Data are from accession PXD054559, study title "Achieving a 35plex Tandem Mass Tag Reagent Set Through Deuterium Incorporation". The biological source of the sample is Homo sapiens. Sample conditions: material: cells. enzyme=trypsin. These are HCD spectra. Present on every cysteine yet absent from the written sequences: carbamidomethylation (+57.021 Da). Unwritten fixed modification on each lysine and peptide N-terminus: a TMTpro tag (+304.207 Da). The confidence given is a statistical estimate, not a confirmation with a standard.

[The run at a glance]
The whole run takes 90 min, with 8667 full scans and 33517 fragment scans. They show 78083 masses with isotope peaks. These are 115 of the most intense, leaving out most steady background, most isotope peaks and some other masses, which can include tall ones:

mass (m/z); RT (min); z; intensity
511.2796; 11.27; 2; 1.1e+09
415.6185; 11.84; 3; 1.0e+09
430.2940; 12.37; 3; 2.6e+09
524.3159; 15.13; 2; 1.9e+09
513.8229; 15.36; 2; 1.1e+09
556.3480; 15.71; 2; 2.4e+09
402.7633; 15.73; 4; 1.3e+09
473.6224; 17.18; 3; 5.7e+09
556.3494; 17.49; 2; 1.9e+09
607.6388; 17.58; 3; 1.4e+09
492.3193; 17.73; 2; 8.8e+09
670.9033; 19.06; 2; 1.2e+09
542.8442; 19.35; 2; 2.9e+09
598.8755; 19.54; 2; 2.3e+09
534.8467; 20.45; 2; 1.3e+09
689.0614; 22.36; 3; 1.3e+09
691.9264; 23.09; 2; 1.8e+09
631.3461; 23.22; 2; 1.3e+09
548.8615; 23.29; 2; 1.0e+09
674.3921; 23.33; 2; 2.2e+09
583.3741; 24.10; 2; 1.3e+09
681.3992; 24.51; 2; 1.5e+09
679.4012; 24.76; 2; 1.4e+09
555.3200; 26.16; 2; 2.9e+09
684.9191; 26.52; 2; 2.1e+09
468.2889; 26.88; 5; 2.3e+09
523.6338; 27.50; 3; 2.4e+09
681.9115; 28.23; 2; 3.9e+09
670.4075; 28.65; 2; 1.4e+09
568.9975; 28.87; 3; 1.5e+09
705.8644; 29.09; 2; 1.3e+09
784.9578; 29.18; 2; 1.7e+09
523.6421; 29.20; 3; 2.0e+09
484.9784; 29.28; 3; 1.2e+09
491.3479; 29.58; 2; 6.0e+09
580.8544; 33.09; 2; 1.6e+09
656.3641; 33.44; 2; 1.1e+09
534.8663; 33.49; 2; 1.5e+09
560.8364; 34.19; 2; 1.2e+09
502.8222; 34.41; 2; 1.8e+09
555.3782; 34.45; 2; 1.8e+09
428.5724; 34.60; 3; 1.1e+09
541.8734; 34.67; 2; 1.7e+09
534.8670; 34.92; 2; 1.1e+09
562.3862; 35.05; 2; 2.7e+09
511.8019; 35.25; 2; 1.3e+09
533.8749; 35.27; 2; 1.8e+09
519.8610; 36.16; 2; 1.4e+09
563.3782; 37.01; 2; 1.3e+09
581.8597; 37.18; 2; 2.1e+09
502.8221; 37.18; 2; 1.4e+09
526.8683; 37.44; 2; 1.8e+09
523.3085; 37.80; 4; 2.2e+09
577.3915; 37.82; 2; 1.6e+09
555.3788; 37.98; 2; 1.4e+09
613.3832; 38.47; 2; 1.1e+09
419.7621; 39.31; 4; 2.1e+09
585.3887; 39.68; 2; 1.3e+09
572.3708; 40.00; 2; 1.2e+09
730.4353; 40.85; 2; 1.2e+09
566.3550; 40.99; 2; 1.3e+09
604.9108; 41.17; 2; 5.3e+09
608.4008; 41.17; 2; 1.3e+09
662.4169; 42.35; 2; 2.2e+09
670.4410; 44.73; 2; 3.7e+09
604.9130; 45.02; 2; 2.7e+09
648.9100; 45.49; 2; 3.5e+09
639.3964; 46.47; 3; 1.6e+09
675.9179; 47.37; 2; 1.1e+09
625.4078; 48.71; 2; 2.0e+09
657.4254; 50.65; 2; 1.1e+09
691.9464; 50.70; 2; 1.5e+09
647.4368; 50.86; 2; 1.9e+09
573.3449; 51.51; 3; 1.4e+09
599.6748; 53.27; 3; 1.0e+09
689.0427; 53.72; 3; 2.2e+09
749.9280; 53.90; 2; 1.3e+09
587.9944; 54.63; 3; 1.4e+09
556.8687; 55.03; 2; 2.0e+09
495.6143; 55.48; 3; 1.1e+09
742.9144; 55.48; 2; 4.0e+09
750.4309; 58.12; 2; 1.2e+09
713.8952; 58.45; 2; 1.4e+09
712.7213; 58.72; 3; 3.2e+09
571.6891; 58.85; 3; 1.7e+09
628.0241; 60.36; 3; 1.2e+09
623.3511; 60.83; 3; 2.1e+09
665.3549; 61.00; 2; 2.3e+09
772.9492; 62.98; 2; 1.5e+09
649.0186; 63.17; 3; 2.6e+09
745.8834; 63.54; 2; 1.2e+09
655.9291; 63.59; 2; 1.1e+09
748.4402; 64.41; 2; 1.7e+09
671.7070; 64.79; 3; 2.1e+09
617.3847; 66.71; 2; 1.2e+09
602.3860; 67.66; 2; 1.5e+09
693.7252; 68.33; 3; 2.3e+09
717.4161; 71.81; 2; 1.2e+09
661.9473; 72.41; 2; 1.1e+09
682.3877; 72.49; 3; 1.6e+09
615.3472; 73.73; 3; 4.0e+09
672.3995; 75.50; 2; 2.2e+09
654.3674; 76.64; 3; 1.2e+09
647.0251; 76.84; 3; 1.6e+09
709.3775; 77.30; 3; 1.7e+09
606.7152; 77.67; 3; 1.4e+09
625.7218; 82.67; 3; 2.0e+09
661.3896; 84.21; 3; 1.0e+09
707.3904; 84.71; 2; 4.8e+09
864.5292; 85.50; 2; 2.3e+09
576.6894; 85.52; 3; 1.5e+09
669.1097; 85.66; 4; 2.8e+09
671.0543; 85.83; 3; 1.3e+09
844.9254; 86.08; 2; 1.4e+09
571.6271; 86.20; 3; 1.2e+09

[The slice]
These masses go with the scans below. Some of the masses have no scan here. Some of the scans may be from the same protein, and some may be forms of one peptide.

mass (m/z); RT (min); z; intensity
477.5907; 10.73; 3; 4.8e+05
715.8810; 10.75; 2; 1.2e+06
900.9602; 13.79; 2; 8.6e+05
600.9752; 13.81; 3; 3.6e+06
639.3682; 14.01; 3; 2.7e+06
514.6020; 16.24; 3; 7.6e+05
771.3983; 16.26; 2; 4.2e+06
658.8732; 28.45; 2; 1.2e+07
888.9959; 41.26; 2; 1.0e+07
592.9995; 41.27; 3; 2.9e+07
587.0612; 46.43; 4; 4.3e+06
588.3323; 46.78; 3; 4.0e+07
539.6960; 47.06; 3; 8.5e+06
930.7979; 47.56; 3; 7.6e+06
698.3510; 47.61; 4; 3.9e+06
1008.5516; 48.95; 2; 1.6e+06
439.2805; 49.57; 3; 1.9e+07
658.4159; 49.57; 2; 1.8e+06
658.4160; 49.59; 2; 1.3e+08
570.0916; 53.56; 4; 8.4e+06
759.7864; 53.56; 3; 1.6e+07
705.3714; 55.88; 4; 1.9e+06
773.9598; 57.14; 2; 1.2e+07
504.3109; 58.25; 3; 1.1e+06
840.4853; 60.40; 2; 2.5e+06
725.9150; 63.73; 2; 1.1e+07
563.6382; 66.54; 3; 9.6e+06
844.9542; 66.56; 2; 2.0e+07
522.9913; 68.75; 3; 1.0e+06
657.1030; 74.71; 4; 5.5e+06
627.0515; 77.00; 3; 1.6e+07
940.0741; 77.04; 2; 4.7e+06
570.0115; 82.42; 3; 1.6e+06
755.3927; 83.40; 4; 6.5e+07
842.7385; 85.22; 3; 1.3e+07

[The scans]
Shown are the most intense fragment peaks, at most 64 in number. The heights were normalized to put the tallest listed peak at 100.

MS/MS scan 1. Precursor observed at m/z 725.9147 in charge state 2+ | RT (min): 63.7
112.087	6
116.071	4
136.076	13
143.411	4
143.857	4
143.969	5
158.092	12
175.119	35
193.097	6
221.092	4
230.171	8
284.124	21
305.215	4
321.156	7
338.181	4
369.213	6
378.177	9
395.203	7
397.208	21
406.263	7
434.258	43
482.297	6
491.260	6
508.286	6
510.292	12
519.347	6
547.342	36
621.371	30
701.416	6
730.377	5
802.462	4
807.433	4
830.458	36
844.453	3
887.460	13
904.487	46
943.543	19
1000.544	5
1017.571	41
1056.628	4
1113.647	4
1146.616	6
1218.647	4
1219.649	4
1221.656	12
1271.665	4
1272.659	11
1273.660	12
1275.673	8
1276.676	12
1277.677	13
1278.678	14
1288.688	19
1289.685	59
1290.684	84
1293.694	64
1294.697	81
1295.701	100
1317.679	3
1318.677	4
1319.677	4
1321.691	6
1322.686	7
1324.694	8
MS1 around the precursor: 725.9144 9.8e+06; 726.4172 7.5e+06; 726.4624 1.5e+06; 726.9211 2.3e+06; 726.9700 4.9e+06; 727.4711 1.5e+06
Suggested sequence: ELPGELLGYR
Match confidence: 99%
Protein: Receptor-type tyrosine-protein phosphatase F (PTPRF, P10586)
What each peak is:
* 175.12 = y1
* 338.18 = y2
* 395.20 = y3
* 508.29 = y4
* 621.37 = y5
* 807.43 = y7
* 904.49 = y8
* 1017.57 = y9
* 434.26 = b1
* 547.34 = b2
* 701.42 = b4
* 830.46 = b5
* 943.54 = b6
* 1056.63 = b7
* 1113.65 = b8
* 158.09 = y1-NH3
* 321.16 = y2-NH3
* 378.18 = y3-NH3
* 491.26 = y4-NH3
* 887.46 = y8-NH3
* 1000.54 = y9-NH3
* 406.26 = a1
* 519.35 = a2
* 802.46 = a5
* 284.12 = internal PGE
* 397.21 = internal LPGE
* 510.29 = internal PGELL
* 112.09 = imm. R-NH3
* 136.08 = imm. Y
* 305.22 = tag ion

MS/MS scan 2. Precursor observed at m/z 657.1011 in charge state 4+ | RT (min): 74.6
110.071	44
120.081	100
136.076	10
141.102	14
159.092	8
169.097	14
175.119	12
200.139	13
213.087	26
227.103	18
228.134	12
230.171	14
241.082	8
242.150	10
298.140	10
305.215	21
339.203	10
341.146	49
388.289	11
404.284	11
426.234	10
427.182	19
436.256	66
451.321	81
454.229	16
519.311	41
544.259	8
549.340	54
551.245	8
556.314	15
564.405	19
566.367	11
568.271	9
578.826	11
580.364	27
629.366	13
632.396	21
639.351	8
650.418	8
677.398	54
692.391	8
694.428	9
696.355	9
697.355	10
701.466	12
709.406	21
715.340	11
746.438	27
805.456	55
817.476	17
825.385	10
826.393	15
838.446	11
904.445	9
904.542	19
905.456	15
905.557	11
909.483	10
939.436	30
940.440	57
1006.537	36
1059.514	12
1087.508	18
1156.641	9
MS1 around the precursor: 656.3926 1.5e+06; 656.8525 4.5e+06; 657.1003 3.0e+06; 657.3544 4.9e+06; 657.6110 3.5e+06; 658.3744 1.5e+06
Suggested sequence: MLQQVPEN[+0.9840]INFPAEEEK
Match confidence: 40%
Alternative assignments: MLQQVPENIN[+0.9840]FPAEEEK (confidence 35%); MLQQVPENINFPAEEEK via the M+1 peak (confidence 15%)
Deamidation and a 13C precursor both add about 1 Da.
Protein: Isoleucine--tRNA ligase, cytoplasmic (IARS1, P41252)
What each peak is (best match):
* 451.32 = y1
* 580.36 = y2
* 709.41 = y3
* 838.45 = y4
* 909.48 = y5
* 1006.54 = y6
* 436.26 = b1
* 549.34 = b2
* 677.40 = b3
* 805.46 = b4
* 298.14 = internal PAE
* 427.18 = internal PAEE
* 454.23 = internal QVPE
* 120.08 = imm. F
* 305.22 = tag ion

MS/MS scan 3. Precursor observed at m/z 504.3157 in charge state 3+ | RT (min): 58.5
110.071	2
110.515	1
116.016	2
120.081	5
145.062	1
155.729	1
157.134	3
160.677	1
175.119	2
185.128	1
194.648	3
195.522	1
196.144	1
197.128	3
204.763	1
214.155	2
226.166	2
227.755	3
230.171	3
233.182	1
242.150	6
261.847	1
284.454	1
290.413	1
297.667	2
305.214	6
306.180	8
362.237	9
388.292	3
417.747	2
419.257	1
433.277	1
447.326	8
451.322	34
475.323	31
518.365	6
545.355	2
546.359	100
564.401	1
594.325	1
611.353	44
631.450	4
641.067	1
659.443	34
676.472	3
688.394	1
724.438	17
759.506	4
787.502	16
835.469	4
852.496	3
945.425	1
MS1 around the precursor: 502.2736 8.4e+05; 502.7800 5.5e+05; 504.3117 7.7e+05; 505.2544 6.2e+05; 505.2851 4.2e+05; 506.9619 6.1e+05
Suggested sequence: GIALQLCK
Match confidence: 99%
Protein: Dehydrogenase/reductase SDR family member 1 (DHRS1, Q96LJ7)
What each peak is:
* 451.32 = y1
* 226.17 = y1++
* 611.35 = y2
* 306.18 = y2++
* 724.44 = y3
* 852.50 = y4
* 362.24 = b1
* 475.32 = b2
* 546.36 = b3
* 659.44 = b4
* 787.50 = b5
* 594.33 = y2-NH3
* 297.67 = y2-NH3++
* 835.47 = y4-NH3
* 447.33 = a2
* 518.37 = a3
* 631.45 = a4
* 759.51 = a5
* 157.13 = internal IA-CO
* 185.13 = internal IA
* 214.16 = internal LQ-CO
* 242.15 = internal LQ
* 305.21 = tag ion

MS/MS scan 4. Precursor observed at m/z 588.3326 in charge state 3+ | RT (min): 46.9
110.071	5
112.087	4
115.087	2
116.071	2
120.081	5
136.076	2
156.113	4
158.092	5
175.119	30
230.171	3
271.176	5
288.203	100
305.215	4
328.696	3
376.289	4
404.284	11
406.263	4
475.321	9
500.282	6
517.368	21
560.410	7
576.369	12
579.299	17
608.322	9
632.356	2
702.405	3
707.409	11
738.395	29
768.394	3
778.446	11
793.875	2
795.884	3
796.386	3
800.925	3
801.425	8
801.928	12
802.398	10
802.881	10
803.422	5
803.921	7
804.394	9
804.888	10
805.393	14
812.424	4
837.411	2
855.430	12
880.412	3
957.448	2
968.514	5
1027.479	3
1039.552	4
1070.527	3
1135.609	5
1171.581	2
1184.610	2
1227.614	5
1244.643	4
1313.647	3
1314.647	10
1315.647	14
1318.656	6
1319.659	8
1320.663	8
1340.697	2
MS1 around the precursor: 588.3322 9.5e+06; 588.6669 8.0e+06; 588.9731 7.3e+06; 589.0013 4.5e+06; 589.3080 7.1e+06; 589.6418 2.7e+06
Suggested sequence: TLGMAISERPDLR
Match confidence: 99%
Protein: RRP12-like protein (RRP12, Q5JTH9)
What each peak is:
* 175.12 = y1
* 288.20 = y2
* 500.28 = y4
* 328.70 = y5++
* 1244.64 = y11
* 406.26 = b1
* 576.37 = b3
* 707.41 = b4
* 778.45 = b5
* 632.36 = b9++
* 738.40 = b11++
* 158.09 = y1-NH3
* 271.18 = y2-NH3
* 768.39 = y6-NH3
* 855.43 = y7-NH3
* 968.51 = y8-NH3
* 1039.55 = y9-NH3
* 1227.61 = y11-NH3
* 1340.70 = y12-NH3
* 112.09 = imm. R-NH3
* 305.22 = tag ion

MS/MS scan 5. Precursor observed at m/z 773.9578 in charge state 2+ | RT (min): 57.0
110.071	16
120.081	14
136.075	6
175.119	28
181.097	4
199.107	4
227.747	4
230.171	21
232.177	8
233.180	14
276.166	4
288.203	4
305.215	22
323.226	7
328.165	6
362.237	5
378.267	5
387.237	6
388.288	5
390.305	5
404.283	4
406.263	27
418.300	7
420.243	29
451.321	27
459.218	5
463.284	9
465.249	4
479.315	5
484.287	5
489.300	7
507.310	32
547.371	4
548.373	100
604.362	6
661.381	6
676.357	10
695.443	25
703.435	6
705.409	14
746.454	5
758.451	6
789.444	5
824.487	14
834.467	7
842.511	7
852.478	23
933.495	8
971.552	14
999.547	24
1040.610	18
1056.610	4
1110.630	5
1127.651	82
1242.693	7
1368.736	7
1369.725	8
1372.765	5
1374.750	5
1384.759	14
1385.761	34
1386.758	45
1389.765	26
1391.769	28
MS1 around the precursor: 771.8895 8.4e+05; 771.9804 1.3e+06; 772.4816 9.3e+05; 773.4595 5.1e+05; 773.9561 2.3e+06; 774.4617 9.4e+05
Suggested sequence: TTPTFFPK
Match confidence: 99%
Protein: Lysosomal alpha-glucosidase (GAA, P10253)
What each peak is:
* 451.32 = y1
* 548.37 = y2
* 695.44 = y3
* 842.51 = y4
* 1040.61 = y6
* 406.26 = b1
* 507.31 = b2
* 604.36 = b3
* 705.41 = b4
* 852.48 = b5
* 999.55 = b6
* 489.30 = b2-H2O
* 834.47 = b5-H2O
* 378.27 = a1
* 479.32 = a2
* 824.49 = a5
* 971.55 = a6
* 120.08 = imm. F
* 305.22 = tag ion

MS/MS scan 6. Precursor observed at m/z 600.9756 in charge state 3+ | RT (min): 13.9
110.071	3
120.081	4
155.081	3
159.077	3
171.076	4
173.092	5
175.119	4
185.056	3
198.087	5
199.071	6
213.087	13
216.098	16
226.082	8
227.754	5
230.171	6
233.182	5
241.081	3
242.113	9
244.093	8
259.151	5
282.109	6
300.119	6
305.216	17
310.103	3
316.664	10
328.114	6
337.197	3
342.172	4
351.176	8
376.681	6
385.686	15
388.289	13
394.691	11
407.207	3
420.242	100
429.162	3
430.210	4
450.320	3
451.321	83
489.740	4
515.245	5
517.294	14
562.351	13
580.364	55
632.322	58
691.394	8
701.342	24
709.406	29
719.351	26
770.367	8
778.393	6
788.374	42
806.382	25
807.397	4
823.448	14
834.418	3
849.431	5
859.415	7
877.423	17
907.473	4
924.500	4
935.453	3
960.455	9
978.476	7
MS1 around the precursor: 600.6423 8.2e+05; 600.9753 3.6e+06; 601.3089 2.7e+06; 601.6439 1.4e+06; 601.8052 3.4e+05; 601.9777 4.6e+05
Suggested sequence: DPDSSATNEEK
Match confidence: 99%
Protein: Angiogenic factor with G patch and FHA domains 1 (AGGF1, Q8N302)
What each peak is:
* 451.32 = y1
* 580.36 = y2
* 709.41 = y3
* 823.45 = y4
* 924.50 = y5
* 420.24 = b1
* 517.29 = b2
* 632.32 = b3
* 719.35 = b4
* 806.38 = b5
* 877.42 = b6
* 978.48 = b7
* 562.35 = y2-H2O
* 691.39 = y3-H2O
* 907.47 = y5-NH3
* 701.34 = b4-H2O
* 788.37 = b5-H2O
* 859.42 = b6-H2O
* 960.46 = b7-H2O
* 778.39 = a5
* 849.43 = a6
* 155.08 = internal AT-H2O
* 159.08 = internal SA
* 173.09 = internal AT
* 198.09 = internal TN-H2O
* 213.09 = internal PD
* 216.10 = internal TN
* 226.08 = internal NE-H2O
* 244.09 = internal NE
* 282.11 = internal PDS-H2O
* 300.12 = internal PDS
* 305.22 = tag ion

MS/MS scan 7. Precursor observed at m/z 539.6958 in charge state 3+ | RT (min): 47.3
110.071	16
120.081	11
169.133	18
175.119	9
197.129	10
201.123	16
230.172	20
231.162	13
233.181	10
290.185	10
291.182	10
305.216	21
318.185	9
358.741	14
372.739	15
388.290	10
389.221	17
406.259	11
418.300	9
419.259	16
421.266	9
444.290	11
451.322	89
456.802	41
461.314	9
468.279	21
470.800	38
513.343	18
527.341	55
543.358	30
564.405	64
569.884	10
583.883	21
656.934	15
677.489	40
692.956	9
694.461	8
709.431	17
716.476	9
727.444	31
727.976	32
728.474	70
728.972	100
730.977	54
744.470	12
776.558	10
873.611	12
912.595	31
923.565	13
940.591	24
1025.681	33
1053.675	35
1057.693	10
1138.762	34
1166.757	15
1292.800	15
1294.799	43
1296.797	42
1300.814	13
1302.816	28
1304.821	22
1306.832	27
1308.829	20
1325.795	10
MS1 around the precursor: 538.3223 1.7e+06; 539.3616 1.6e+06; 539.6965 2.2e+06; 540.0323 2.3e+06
Suggested sequence: RVPSPVLIK
Match confidence: 99%
Protein: RRP12-like protein (RRP12, Q5JTH9)
What each peak is:
* 451.32 = y1
* 564.41 = y2
* 677.49 = y3
* 776.56 = y4
* 873.61 = y5
* 1057.69 = y7
* 461.31 = b1
* 231.16 = b1++
* 744.47 = b4
* 372.74 = b4++
* 421.27 = b5++
* 940.59 = b6
* 470.80 = b6++
* 1053.68 = b7
* 527.34 = b7++
* 1166.76 = b8
* 583.88 = b8++
* 1138.76 = y8-H2O
* 569.88 = y8-H2O++
* 543.36 = b2-NH3
* 727.44 = b4-NH3
* 923.57 = b6-NH3
* 716.48 = a4
* 912.60 = a6
* 1025.68 = a7
* 305.22 = tag ion

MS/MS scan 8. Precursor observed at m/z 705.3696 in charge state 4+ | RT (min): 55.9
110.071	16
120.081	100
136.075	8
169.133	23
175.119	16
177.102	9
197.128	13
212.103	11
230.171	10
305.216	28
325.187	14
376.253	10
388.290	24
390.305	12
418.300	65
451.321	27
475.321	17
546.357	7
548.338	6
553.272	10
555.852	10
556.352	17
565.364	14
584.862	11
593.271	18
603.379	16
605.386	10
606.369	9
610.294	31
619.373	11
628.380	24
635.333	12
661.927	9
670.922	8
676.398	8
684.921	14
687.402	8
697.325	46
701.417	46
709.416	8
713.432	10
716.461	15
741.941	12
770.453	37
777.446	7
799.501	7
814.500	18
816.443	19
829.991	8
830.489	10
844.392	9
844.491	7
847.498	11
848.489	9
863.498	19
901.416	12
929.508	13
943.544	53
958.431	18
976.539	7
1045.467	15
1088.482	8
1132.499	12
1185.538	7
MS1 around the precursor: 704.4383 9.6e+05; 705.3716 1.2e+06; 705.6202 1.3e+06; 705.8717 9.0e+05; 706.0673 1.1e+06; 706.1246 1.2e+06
Suggested sequence: ISSSKGSLGGGFSSGGFSGGSFSR
Match confidence: 99%
Protein: Keratin, type I cytoskeletal 10 (KRT10, P13645) (or a close relative), a common contaminant
What each peak is:
* 175.12 = y1
* 553.27 = y5
* 610.29 = y6
* 697.33 = y7
* 844.39 = y8
* 901.42 = y9
* 958.43 = y10
* 1045.47 = y11
* 1132.50 = y12
* 418.30 = b1
* 556.35 = b5++
* 584.86 = b6++
* 628.38 = b7++
* 684.92 = b8++
* 713.43 = b9++
* 741.94 = b10++
* 770.45 = b11++
* 593.27 = y6-NH3
* 619.37 = b7-H2O++
* 390.31 = a1
* 120.08 = imm. F
* 305.22 = tag ion

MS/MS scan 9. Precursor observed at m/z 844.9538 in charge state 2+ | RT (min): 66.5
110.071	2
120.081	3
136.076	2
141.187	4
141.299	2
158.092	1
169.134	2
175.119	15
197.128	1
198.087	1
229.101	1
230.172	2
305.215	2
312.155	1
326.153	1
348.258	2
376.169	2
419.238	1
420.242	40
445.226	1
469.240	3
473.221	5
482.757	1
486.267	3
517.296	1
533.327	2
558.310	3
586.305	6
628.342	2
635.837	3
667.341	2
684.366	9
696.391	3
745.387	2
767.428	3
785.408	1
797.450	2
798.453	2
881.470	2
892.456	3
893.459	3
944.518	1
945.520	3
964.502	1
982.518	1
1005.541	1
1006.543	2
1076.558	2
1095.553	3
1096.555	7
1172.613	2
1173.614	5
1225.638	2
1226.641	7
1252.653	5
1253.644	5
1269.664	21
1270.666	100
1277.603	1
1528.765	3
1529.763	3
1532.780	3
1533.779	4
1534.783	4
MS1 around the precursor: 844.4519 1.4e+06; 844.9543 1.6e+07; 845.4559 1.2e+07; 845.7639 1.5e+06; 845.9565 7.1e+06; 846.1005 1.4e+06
Suggested sequence: DPPMFIPTPVDR
Match confidence: 99%
Protein: Nuclear pore complex protein Nup205 (NUP205, Q92621)
What each peak is:
* 175.12 = y1
* 486.27 = y4
* 684.37 = y6
* 797.45 = y7
* 944.52 = y8
* 1172.61 = y10
* 1269.66 = y11
* 420.24 = b1
* 517.30 = b2
* 745.39 = b4
* 892.46 = b5
* 1005.54 = b6
* 158.09 = y1-NH3
* 469.24 = y4-NH3
* 667.34 = y6-NH3
* 312.16 = internal PVD
* 326.15 = internal PPM
* 376.17 = internal PMF
* 473.22 = internal PPMF
* 586.31 = internal PPMFI
* 120.08 = imm. F
* 305.22 = tag ion

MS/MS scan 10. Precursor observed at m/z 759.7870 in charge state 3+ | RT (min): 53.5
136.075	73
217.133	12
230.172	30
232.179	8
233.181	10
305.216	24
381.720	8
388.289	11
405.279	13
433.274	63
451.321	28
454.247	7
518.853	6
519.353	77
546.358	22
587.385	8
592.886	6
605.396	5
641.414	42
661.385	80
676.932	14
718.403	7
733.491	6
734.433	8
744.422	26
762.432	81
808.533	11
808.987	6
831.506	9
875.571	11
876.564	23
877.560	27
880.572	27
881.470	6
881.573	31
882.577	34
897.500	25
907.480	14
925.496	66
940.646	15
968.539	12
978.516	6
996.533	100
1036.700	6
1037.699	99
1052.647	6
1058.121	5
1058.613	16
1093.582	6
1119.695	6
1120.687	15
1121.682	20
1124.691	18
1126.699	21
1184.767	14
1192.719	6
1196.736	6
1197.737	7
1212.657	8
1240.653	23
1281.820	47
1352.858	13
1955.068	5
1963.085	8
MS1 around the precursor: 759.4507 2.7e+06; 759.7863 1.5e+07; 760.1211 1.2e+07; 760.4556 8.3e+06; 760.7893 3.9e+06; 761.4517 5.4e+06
Suggested sequence: QLDTYAPFPGKK
Match confidence: 99%
Protein: Nuclear pore complex protein Nup205 (NUP205, Q92621)
What each peak is:
* 451.32 = y1
* 940.65 = y3
* 1037.70 = y4
* 519.35 = y4++
* 1184.77 = y5
* 592.89 = y5++
* 1281.82 = y6
* 641.41 = y6++
* 1352.86 = y7
* 676.93 = y7++
* 808.99 = y9++
* 433.27 = b1
* 546.36 = b2
* 661.39 = b3
* 762.43 = b4
* 925.50 = b5
* 996.53 = b6
* 1093.58 = b7
* 1240.65 = b8
* 744.42 = b4-H2O
* 907.48 = b5-H2O
* 978.52 = b6-H2O
* 405.28 = a1
* 734.43 = a4
* 897.50 = a5
* 968.54 = a6
* 1212.66 = a8
* 587.39 = internal PGK
* 831.51 = internal PFPGK
* 136.08 = imm. Y
* 305.22 = tag ion

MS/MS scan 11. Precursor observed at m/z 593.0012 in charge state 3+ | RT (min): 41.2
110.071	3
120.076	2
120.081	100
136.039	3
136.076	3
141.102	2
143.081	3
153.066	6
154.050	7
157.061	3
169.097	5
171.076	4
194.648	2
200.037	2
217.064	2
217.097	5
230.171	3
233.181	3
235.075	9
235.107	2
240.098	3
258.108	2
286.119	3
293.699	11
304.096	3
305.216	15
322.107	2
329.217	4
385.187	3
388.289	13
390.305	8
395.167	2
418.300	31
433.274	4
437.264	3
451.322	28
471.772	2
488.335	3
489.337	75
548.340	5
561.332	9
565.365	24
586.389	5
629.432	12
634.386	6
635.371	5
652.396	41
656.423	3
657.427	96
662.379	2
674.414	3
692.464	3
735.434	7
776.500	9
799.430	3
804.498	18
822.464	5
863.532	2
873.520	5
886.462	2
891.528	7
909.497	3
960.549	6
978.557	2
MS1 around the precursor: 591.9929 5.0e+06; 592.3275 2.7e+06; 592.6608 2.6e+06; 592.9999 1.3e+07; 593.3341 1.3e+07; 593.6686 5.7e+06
Suggested sequence: IAPAFSSM[+15.9949]SNK
Match confidence: 99%
Protein: Thioredoxin-like protein 1 (TXNL1, O43396)
What each peak is:
* 451.32 = y1
* 565.37 = y2
* 652.40 = y3
* 799.43 = y4
* 886.46 = y5
* 418.30 = b1
* 489.34 = b2
* 586.39 = b3
* 657.43 = b4
* 804.50 = b5
* 891.53 = b6
* 978.56 = b7
* 548.34 = y2-NH3
* 634.39 = y3-H2O
* 635.37 = y3-NH3
* 735.43 = y4-CH4SO
* 822.46 = y5-CH4SO
* 909.50 = y6-CH4SO
* 873.52 = b6-H2O
* 960.55 = b7-H2O
* 390.31 = a1
* 629.43 = a4
* 776.50 = a5
* 863.53 = a6
* 141.10 = internal AP-CO
* 169.10 = internal AP
* 217.06 = internal SM[+15.9949]-H2O
* 217.10 = internal FS-H2O
* 235.08 = internal SM[+15.9949]
* 235.11 = internal FS
* 304.10 = internal SSM[+15.9949]-H2O
* 322.11 = internal SSM[+15.9949]
* 120.08 = imm. F
* 305.22 = tag ion

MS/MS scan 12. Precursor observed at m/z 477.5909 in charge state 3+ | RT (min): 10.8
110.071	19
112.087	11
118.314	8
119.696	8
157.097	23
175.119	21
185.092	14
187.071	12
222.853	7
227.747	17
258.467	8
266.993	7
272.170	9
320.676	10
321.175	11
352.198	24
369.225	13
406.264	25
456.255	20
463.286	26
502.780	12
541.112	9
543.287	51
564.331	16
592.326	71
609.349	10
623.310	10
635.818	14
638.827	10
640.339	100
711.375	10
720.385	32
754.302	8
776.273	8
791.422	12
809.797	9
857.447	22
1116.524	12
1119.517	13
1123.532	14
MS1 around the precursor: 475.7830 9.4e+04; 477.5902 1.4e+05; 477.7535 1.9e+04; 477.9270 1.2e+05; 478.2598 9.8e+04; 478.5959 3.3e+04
Suggested sequence: TGEQAPSSPPR
Match confidence: 99%
Protein: Receptor-type tyrosine-protein phosphatase F (PTPRF, P10586)
What each peak is:
* 175.12 = y1
* 272.17 = y2
* 369.23 = y3
* 456.26 = y4
* 543.29 = y5
* 640.34 = y6
* 320.68 = y6++
* 711.38 = y7
* 406.26 = b1
* 463.29 = b2
* 592.33 = b3
* 720.39 = b4
* 791.42 = b5
* 352.20 = y3-NH3
* 623.31 = y6-NH3
* 564.33 = a3
* 157.10 = internal PS-CO
* 185.09 = internal PS
* 187.07 = internal GE
* 112.09 = imm. R-NH3

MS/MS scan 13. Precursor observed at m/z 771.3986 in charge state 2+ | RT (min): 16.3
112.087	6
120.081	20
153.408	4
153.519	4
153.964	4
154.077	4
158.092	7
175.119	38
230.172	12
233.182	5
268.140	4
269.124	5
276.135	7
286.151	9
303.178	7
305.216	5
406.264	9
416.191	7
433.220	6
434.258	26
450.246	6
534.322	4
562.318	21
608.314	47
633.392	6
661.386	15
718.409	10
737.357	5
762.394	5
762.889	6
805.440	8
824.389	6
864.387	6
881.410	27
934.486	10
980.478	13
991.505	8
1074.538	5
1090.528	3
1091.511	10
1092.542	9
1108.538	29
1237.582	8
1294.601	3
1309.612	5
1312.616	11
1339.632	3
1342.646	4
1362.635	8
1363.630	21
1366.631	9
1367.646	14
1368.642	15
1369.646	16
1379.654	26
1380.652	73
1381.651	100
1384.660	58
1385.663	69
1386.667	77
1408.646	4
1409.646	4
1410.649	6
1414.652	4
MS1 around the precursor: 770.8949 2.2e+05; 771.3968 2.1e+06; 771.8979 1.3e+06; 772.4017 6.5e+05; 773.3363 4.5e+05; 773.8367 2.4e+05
Suggested sequence: EQVGSEGTFQR
Match confidence: 99%
Protein: Angiogenic factor with G patch and FHA domains 1 (AGGF1, Q8N302)
What each peak is:
* 175.12 = y1
* 303.18 = y2
* 450.25 = y3
* 608.31 = y5
* 737.36 = y6
* 824.39 = y7
* 881.41 = y8
* 980.48 = y9
* 1108.54 = y10
* 434.26 = b1
* 562.32 = b2
* 661.39 = b3
* 718.41 = b4
* 805.44 = b5
* 934.49 = b6
* 991.51 = b7
* 1092.54 = b8
* 158.09 = y1-NH3
* 286.15 = y2-NH3
* 433.22 = y3-NH3
* 864.39 = y8-NH3
* 1090.53 = y10-H2O
* 1091.51 = y10-NH3
* 1074.54 = b8-H2O
* 406.26 = a1
* 534.32 = a2
* 633.39 = a3
* 762.39 = p-H2O++
* 762.89 = p-NH3++
* 112.09 = imm. R-NH3
* 120.08 = imm. F
* 305.22 = tag ion

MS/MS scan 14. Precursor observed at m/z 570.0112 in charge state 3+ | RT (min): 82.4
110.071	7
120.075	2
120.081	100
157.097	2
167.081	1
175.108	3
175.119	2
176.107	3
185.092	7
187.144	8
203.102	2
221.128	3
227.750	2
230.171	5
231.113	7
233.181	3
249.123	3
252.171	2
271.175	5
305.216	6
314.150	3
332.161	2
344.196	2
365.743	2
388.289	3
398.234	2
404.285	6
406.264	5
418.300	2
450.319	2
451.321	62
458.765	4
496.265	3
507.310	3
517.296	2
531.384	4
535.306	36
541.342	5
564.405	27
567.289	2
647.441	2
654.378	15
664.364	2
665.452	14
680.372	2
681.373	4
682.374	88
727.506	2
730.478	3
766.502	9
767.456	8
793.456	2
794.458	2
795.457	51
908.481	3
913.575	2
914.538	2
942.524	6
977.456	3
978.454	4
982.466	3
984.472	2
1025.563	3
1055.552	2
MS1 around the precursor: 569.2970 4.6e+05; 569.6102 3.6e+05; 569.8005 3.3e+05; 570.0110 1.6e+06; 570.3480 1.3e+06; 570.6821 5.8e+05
Suggested sequence: TEFIFTTIK
Match confidence: 99%
Protein: Isoleucine--tRNA ligase, cytoplasmic (IARS1, P41252)
What each peak is:
* 451.32 = y1
* 564.41 = y2
* 665.45 = y3
* 766.50 = y4
* 913.58 = y5
* 406.26 = b1
* 535.31 = b2
* 682.37 = b3
* 795.46 = b4
* 942.52 = b5
* 647.44 = y3-H2O
* 517.30 = b2-H2O
* 664.36 = b3-H2O
* 1025.56 = b6-H2O
* 507.31 = a2
* 654.38 = a3
* 914.54 = a5
* 175.11 = internal TT-CO
* 185.09 = internal TT-H2O
* 203.10 = internal TT
* 221.13 = internal FT-CO
* 231.11 = internal FT-H2O
* 249.12 = internal FT
* 120.08 = imm. F
* 305.22 = tag ion

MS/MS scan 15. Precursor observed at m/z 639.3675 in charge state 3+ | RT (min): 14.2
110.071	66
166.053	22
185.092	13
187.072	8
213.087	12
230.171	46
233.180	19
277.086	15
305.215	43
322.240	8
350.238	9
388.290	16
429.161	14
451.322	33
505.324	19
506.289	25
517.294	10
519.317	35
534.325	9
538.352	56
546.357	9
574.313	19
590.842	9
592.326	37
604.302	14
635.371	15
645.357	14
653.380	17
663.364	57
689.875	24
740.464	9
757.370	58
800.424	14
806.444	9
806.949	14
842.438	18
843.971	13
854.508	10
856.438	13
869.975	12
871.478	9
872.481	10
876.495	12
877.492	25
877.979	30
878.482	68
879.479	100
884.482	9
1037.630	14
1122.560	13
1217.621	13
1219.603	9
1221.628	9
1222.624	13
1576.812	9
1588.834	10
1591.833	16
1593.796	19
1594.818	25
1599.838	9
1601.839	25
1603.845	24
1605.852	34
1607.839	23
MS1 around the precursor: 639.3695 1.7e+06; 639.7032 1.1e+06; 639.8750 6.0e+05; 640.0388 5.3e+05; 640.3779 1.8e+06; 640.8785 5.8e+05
Suggested sequence: GKNEPEDSK
Match confidence: 99%
Protein: Origin recognition complex subunit 3 (ORC3, Q9UBD5)
What each peak is:
* 451.32 = y1
* 538.35 = y2
* 653.38 = y3
* 879.48 = y5
* 1122.56 = y7
* 1037.63 = b4
* 519.32 = b4++
* 689.88 = b7++
* 635.37 = y3-H2O
* 429.16 = internal PEDS
* 305.22 = tag ion

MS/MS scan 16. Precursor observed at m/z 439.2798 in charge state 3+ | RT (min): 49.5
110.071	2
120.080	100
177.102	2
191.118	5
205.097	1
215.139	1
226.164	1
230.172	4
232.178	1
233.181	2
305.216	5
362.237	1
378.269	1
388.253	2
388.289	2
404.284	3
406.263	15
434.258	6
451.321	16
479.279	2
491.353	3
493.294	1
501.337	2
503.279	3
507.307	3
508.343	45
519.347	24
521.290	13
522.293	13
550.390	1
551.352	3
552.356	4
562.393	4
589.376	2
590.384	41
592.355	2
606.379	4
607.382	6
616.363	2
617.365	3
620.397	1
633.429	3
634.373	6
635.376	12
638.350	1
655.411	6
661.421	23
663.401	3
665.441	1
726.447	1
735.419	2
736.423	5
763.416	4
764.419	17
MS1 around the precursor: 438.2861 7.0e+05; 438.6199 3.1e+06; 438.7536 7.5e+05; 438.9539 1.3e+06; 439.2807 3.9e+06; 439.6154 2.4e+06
Suggested sequence: TLAAFGK
Match confidence: 99%
Protein: Nuclear pore complex protein Nup205 (NUP205, Q92621)
What each peak is:
* 451.32 = y1
* 226.16 = y1++
* 508.34 = y2
* 655.41 = y3
* 726.45 = y4
* 406.26 = b1
* 519.35 = b2
* 590.38 = b3
* 661.42 = b4
* 501.34 = b2-H2O
* 378.27 = a1
* 491.35 = a2
* 562.39 = a3
* 633.43 = a4
* 177.10 = internal FG-CO
* 205.10 = internal FG
* 120.08 = imm. F
* 305.22 = tag ion

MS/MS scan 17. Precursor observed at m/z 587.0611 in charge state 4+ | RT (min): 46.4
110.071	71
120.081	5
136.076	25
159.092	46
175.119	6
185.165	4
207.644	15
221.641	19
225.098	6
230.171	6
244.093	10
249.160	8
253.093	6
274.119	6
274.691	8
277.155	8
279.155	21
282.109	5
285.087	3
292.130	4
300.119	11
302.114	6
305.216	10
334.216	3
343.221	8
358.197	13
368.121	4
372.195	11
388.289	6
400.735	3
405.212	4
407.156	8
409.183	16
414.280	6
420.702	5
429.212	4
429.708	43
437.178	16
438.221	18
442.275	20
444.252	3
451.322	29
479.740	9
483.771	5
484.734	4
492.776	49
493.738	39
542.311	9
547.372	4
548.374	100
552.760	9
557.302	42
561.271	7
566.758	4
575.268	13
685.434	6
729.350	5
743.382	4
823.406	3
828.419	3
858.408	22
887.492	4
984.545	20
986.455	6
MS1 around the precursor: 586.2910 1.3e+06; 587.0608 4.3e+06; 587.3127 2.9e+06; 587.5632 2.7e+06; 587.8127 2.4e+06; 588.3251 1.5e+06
Suggested sequence: HDWDQYLVPSDHPK
Match confidence: 99%
Protein: Programmed cell death protein 7 (PDCD7, Q8N8D1)
What each peak is:
* 451.32 = y1
* 548.37 = y2
* 274.69 = y2++
* 685.43 = y3
* 343.22 = y3++
* 400.74 = y4++
* 887.49 = y5
* 444.25 = y5++
* 984.55 = y6
* 492.78 = y6++
* 542.31 = y7++
* 442.28 = b1
* 221.64 = b1++
* 557.30 = b2
* 279.16 = b2++
* 743.38 = b3
* 372.20 = b3++
* 858.41 = b4
* 429.71 = b4++
* 493.74 = b5++
* 575.27 = b6++
* 483.77 = y6-H2O++
* 420.70 = b4-H2O++
* 484.73 = b5-H2O++
* 566.76 = b6-NH3++
* 414.28 = a1
* 225.10 = internal DH-CO
* 244.09 = internal DQ
* 249.16 = internal YL-CO
* 253.09 = internal DH
* 274.12 = internal DW-CO
* 277.16 = internal YL
* 282.11 = internal PSD-H2O
* 292.13 = internal QY
* 300.12 = internal PSD
* 302.11 = internal DW
* 405.21 = internal QYL
* 407.16 = internal DQY
* 437.18 = internal PSDH
* 110.07 = imm. H
* 136.08 = imm. Y
* 159.09 = imm. W
* 305.22 = tag ion

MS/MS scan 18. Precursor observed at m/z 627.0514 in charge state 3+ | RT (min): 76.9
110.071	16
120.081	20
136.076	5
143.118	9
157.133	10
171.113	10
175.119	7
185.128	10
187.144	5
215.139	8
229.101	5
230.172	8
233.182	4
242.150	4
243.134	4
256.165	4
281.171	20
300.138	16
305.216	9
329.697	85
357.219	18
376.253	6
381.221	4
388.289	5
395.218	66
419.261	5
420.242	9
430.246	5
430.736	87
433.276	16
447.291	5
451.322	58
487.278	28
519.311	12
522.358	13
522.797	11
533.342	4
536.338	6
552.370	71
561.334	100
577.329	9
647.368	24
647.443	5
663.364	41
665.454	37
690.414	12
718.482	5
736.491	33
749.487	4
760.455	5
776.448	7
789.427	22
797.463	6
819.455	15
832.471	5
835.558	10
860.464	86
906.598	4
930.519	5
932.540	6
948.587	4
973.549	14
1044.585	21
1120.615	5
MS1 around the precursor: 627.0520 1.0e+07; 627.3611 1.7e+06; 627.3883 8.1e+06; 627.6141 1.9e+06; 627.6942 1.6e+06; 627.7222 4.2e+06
Suggested sequence: QQPMALAVALTK
Match confidence: 99%
Protein: Lysosomal alpha-glucosidase (GAA, P10253)
What each peak is:
* 451.32 = y1
* 552.37 = y2
* 665.45 = y3
* 736.49 = y4
* 835.56 = y5
* 906.60 = y6
* 433.28 = b1
* 561.33 = b2
* 789.43 = b4
* 860.46 = b5
* 973.55 = b6
* 1044.59 = b7
* 647.44 = y3-H2O
* 718.48 = y4-H2O
* 533.34 = a2
* 832.47 = a5
* 143.12 = internal AV-CO
* 157.13 = internal AL-CO
* 171.11 = internal AV
* 185.13 = internal AL
* 187.14 = internal LT-CO
* 215.14 = internal LT
* 229.10 = internal PM
* 242.15 = internal AVA
* 256.17 = internal ALA
* 300.14 = internal PMA
* 305.22 = tag ion

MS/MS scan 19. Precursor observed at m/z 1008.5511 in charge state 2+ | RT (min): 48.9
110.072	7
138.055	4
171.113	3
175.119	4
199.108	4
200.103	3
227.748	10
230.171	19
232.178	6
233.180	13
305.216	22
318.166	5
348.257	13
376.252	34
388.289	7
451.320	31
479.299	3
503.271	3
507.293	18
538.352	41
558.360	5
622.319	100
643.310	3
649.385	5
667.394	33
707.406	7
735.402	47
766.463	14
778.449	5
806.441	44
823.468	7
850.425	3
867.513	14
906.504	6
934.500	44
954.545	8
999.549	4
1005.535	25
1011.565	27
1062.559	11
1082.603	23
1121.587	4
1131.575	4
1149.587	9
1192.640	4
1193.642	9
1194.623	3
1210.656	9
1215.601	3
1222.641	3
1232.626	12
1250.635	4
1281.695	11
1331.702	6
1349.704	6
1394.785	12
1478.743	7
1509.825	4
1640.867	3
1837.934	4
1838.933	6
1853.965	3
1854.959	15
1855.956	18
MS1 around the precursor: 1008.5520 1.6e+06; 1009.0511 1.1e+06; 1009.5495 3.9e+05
Suggested sequence: AMDLAQAGSTVESK
Match confidence: 99%
Protein: RRP12-like protein (RRP12, Q5JTH9)
What each peak is:
* 451.32 = y1
* 538.35 = y2
* 667.39 = y3
* 766.46 = y4
* 867.51 = y5
* 954.55 = y6
* 1011.57 = y7
* 1082.60 = y8
* 1210.66 = y9
* 1281.70 = y10
* 1394.79 = y11
* 376.25 = b1
* 507.29 = b2
* 622.32 = b3
* 735.40 = b4
* 806.44 = b5
* 934.50 = b6
* 1005.54 = b7
* 1062.56 = b8
* 1149.59 = b9
* 1250.64 = b10
* 1349.70 = b11
* 1478.74 = b12
* 649.39 = y3-H2O
* 1192.64 = y9-H2O
* 1193.64 = y9-NH3
* 1131.58 = b9-H2O
* 1232.63 = b10-H2O
* 1331.70 = b11-H2O
* 348.26 = a1
* 479.30 = a2
* 707.41 = a4
* 778.45 = a5
* 906.50 = a6
* 1222.64 = a10
* 999.55 = p-H2O++
* 200.10 = internal AQ
* 305.22 = tag ion

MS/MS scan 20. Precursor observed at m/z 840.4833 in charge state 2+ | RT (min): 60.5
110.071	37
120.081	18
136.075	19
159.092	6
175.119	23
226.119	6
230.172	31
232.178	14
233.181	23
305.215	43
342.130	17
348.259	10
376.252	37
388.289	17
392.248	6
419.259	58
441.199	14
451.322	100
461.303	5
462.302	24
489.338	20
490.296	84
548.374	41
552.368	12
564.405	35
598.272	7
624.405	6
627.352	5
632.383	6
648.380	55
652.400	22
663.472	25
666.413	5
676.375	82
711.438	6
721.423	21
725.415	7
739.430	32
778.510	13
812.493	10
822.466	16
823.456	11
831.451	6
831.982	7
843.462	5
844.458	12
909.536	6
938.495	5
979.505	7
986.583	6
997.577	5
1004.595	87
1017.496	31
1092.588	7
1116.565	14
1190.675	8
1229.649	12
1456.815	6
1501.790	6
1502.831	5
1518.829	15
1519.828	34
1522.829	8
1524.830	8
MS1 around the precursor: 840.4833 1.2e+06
Suggested sequence: NAWPEDVIK
Match confidence: 99%
Protein: NADP-dependent malic enzyme (ME1, P48163)
What each peak is:
* 451.32 = y1
* 564.41 = y2
* 663.47 = y3
* 1004.60 = y6
* 1190.68 = y7
* 419.26 = b1
* 490.30 = b2
* 676.38 = b3
* 1017.50 = b6
* 1116.57 = b7
* 1229.65 = b8
* 986.58 = y6-H2O
* 462.30 = a2
* 648.38 = a3
* 342.13 = internal PED
* 441.20 = internal PEDV
* 159.09 = imm. W
* 305.22 = tag ion

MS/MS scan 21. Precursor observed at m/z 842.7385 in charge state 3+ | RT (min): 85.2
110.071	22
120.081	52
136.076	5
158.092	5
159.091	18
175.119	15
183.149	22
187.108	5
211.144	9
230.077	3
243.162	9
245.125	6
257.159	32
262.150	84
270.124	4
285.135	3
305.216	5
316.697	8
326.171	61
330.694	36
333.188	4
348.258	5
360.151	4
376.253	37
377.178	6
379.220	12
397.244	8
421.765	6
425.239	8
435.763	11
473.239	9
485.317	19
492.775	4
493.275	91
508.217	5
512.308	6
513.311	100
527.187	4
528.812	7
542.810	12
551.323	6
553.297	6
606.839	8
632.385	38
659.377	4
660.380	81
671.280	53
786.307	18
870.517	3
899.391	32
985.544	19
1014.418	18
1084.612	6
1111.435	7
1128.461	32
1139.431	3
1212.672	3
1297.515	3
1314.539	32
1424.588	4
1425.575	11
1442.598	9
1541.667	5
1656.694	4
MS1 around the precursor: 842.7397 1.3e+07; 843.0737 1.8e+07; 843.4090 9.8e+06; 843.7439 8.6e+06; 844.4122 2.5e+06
Suggested sequence: AHFPLDVQWNDLDYMDSR
Match confidence: 99%
Protein: Lysosomal alpha-glucosidase (GAA, P10253)
What each peak is:
* 175.12 = y1
* 262.15 = y2
* 377.18 = y3
* 508.22 = y4
* 671.28 = y5
* 786.31 = y6
* 899.39 = y7
* 1014.42 = y8
* 1128.46 = y9
* 1314.54 = y10
* 1442.60 = y11
* 1541.67 = y12
* 1656.69 = y13
* 376.25 = b1
* 513.31 = b2
* 257.16 = b2++
* 660.38 = b3
* 330.69 = b3++
* 379.22 = b4++
* 870.52 = b5
* 435.76 = b5++
* 985.54 = b6
* 493.28 = b6++
* 1084.61 = b7
* 542.81 = b7++
* 1212.67 = b8
* 606.84 = b8++
* 158.09 = y1-NH3
* 245.13 = y2-NH3
* 360.15 = y3-NH3
* 1111.44 = y9-NH3
* 1297.52 = y10-NH3
* 1424.59 = y11-H2O
* 1425.58 = y11-NH3
* 348.26 = a1
* 485.32 = a2
* 632.39 = a3
* 183.15 = internal PL-CO
* 211.14 = internal PL
* 230.08 = internal ND
* 285.14 = internal HF
* 326.17 = internal PLD
* 425.24 = internal PLDV
* 473.24 = internal FPLD
* 553.30 = internal PLDVQ
* 110.07 = imm. H
* 120.08 = imm. F
* 136.08 = imm. Y
* 159.09 = imm. W
* 305.22 = tag ion

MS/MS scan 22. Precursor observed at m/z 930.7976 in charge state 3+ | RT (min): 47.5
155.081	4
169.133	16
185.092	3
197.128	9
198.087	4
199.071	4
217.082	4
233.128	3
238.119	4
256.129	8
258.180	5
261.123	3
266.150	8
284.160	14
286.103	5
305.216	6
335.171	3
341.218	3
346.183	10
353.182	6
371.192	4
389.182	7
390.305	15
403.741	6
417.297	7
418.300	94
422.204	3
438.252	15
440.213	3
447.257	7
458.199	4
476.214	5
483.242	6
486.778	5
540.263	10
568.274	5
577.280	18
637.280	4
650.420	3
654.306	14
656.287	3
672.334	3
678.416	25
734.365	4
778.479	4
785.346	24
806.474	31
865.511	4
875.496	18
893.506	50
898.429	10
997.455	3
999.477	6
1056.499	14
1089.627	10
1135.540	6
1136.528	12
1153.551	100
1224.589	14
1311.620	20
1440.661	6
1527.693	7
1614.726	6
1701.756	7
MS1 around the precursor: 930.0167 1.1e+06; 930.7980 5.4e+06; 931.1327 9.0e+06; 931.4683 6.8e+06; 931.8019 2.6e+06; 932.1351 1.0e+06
Suggested sequence: IPYQSPVSSSESAPGTIMNGHGGGR
Match confidence: 99%
Protein: Ubiquitin-associated protein 2 (UBAP2, Q5T6F2)
What each peak is:
* 346.18 = y4
* 483.24 = y5
* 540.26 = y6
* 654.31 = y7
* 785.35 = y8
* 898.43 = y9
* 999.48 = y10
* 1056.50 = y11
* 1153.55 = y12
* 577.28 = y12++
* 1224.59 = y13
* 1311.62 = y14
* 1440.66 = y15
* 1527.69 = y16
* 1614.73 = y17
* 1701.76 = y18
* 418.30 = b1
* 678.42 = b3
* 806.47 = b4
* 893.51 = b5
* 1089.63 = b7
* 637.28 = y7-NH3
* 1135.54 = y12-H2O
* 1136.53 = y12-NH3
* 568.27 = y12-H2O++
* 875.50 = b5-H2O
* 390.31 = a1
* 650.42 = a3
* 778.48 = a4
* 865.51 = a5
* 155.08 = internal PG
* 169.13 = internal PV-CO
* 185.09 = internal SP
* 197.13 = internal PV
* 199.07 = internal SE-H2O
* 217.08 = internal SE
* 233.13 = internal PY-CO
* 238.12 = internal SAP-H2O
* 256.13 = internal SAP
* 261.12 = internal PY
* 266.15 = internal SPV-H2O
* 284.16 = internal SPV
* 371.19 = internal SPVS
* 389.18 = internal PYQ
* 476.21 = internal PYQS
* 672.33 = internal PYQSPV
* 305.22 = tag ion

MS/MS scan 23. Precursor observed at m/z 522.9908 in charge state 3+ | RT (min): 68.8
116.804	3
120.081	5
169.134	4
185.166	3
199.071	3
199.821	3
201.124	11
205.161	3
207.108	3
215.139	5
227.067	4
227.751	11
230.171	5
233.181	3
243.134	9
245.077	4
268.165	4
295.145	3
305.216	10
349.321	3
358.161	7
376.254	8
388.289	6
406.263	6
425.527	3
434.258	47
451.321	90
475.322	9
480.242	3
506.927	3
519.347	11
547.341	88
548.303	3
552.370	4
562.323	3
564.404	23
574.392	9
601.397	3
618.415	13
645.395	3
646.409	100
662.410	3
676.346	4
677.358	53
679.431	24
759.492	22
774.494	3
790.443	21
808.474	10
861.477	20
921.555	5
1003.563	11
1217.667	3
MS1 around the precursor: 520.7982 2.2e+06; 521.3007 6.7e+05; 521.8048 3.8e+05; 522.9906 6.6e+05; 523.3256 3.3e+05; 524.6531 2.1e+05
Suggested sequence: EIVLEDLK
Match confidence: 99%
Protein: RB1-inducible coiled-coil protein 1 (RB1CC1, Q8TDY2)
What each peak is:
* 451.32 = y1
* 564.40 = y2
* 679.43 = y3
* 808.47 = y4
* 921.56 = y5
* 434.26 = b1
* 547.34 = b2
* 646.41 = b3
* 759.49 = b4
* 1003.56 = b6
* 662.41 = y3-NH3
* 406.26 = a1
* 519.35 = a2
* 618.42 = a3
* 215.14 = internal LE-CO
* 227.07 = internal ED-H2O
* 243.13 = internal LE
* 245.08 = internal ED
* 358.16 = internal LED
* 305.22 = tag ion

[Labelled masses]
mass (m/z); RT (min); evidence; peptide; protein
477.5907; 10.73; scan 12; TGEQAPSSPPR; PTPRF
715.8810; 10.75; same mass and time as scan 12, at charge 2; TGEQAPSSPPR; PTPRF
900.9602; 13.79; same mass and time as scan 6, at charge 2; DPDSSATNEEK; AGGF1
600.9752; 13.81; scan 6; DPDSSATNEEK; AGGF1
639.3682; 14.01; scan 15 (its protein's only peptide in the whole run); GKNEPEDSK; ORC3 (rests on one peptide)
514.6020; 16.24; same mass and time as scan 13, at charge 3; EQVGSEGTFQR; AGGF1
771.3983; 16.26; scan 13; EQVGSEGTFQR; AGGF1
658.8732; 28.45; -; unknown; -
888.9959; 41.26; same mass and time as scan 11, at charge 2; IAPAFSSM[+15.9949]SNK; TXNL1
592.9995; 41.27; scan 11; IAPAFSSM[+15.9949]SNK; TXNL1
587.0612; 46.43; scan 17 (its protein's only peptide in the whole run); HDWDQYLVPSDHPK; PDCD7 (rests on one peptide)
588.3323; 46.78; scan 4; TLGMAISERPDLR; RRP12
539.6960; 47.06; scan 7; RVPSPVLIK; RRP12
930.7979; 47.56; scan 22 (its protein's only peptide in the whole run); IPYQSPVSSSESAPGTIMNGHGGGR; UBAP2 (rests on one peptide)
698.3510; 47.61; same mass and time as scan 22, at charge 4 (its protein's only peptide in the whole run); IPYQSPVSSSESAPGTIMNGHGGGR; UBAP2 (rests on one peptide)
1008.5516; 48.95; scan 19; AMDLAQAGSTVESK; RRP12
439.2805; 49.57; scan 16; TLAAFGK; NUP205
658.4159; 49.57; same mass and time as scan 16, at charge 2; TLAAFGK; NUP205
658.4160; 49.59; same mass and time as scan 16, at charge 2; TLAAFGK; NUP205
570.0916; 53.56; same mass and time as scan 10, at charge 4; QLDTYAPFPGKK; NUP205
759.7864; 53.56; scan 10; QLDTYAPFPGKK; NUP205
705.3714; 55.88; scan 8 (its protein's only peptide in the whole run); ISSSKGSLGGGFSSGGFSGGSFSR; KRT10 (or a close relative), a contaminant (rests on one peptide)
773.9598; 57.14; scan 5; TTPTFFPK; GAA
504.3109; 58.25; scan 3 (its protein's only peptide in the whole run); GIALQLCK; DHRS1 (rests on one peptide)
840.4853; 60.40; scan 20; NAWPEDVIK; ME1
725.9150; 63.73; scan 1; ELPGELLGYR; PTPRF
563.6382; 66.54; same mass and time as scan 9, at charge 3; DPPMFIPTPVDR; NUP205
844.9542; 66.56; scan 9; DPPMFIPTPVDR; NUP205
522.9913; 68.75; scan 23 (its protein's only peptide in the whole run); EIVLEDLK; RB1CC1 (rests on one peptide)
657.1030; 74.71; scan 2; MLQQVPEN[+0.9840]INFPAEEEK (uncertain); IARS1
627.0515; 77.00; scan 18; QQPMALAVALTK; GAA
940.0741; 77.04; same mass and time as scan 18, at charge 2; QQPMALAVALTK; GAA
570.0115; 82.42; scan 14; TEFIFTTIK; IARS1
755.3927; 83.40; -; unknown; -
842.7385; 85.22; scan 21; AHFPLDVQWNDLDYMDSR; GAA

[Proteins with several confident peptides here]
- Scans 1 and 12: 2 peptides of Receptor-type tyrosine-protein phosphatase F (PTPRF, P10586). These scans cover residues 408-418 and 845-854 of its 1907 residues.
- Scans 2 and 14: 2 peptides of Isoleucine--tRNA ligase, cytoplasmic (IARS1, P41252). These scans cover residues 1-17 and 1030-1038 of its 1262 residues.
- Scans 4, 7 and 19: 3 peptides of RRP12-like protein (RRP12, Q5JTH9). These scans cover residues 177-185, 600-613 and 646-658 of its 1297 residues.
- Scans 5, 18 and 21: 3 peptides of Lysosomal alpha-glucosidase (GAA, P10253). These scans cover residues 155-162, 394-411 and 838-849 of its 952 residues.
- Scans 6 and 13: 2 peptides of Angiogenic factor with G patch and FHA domains 1 (AGGF1, Q8N302). These scans cover residues 280-290 and 596-606 of its 714 residues.
- Scans 9, 10 and 16: 3 peptides of Nuclear pore complex protein Nup205 (NUP205, Q92621). These scans cover residues 649-655, 829-840 and 1604-1615 of its 2012 residues.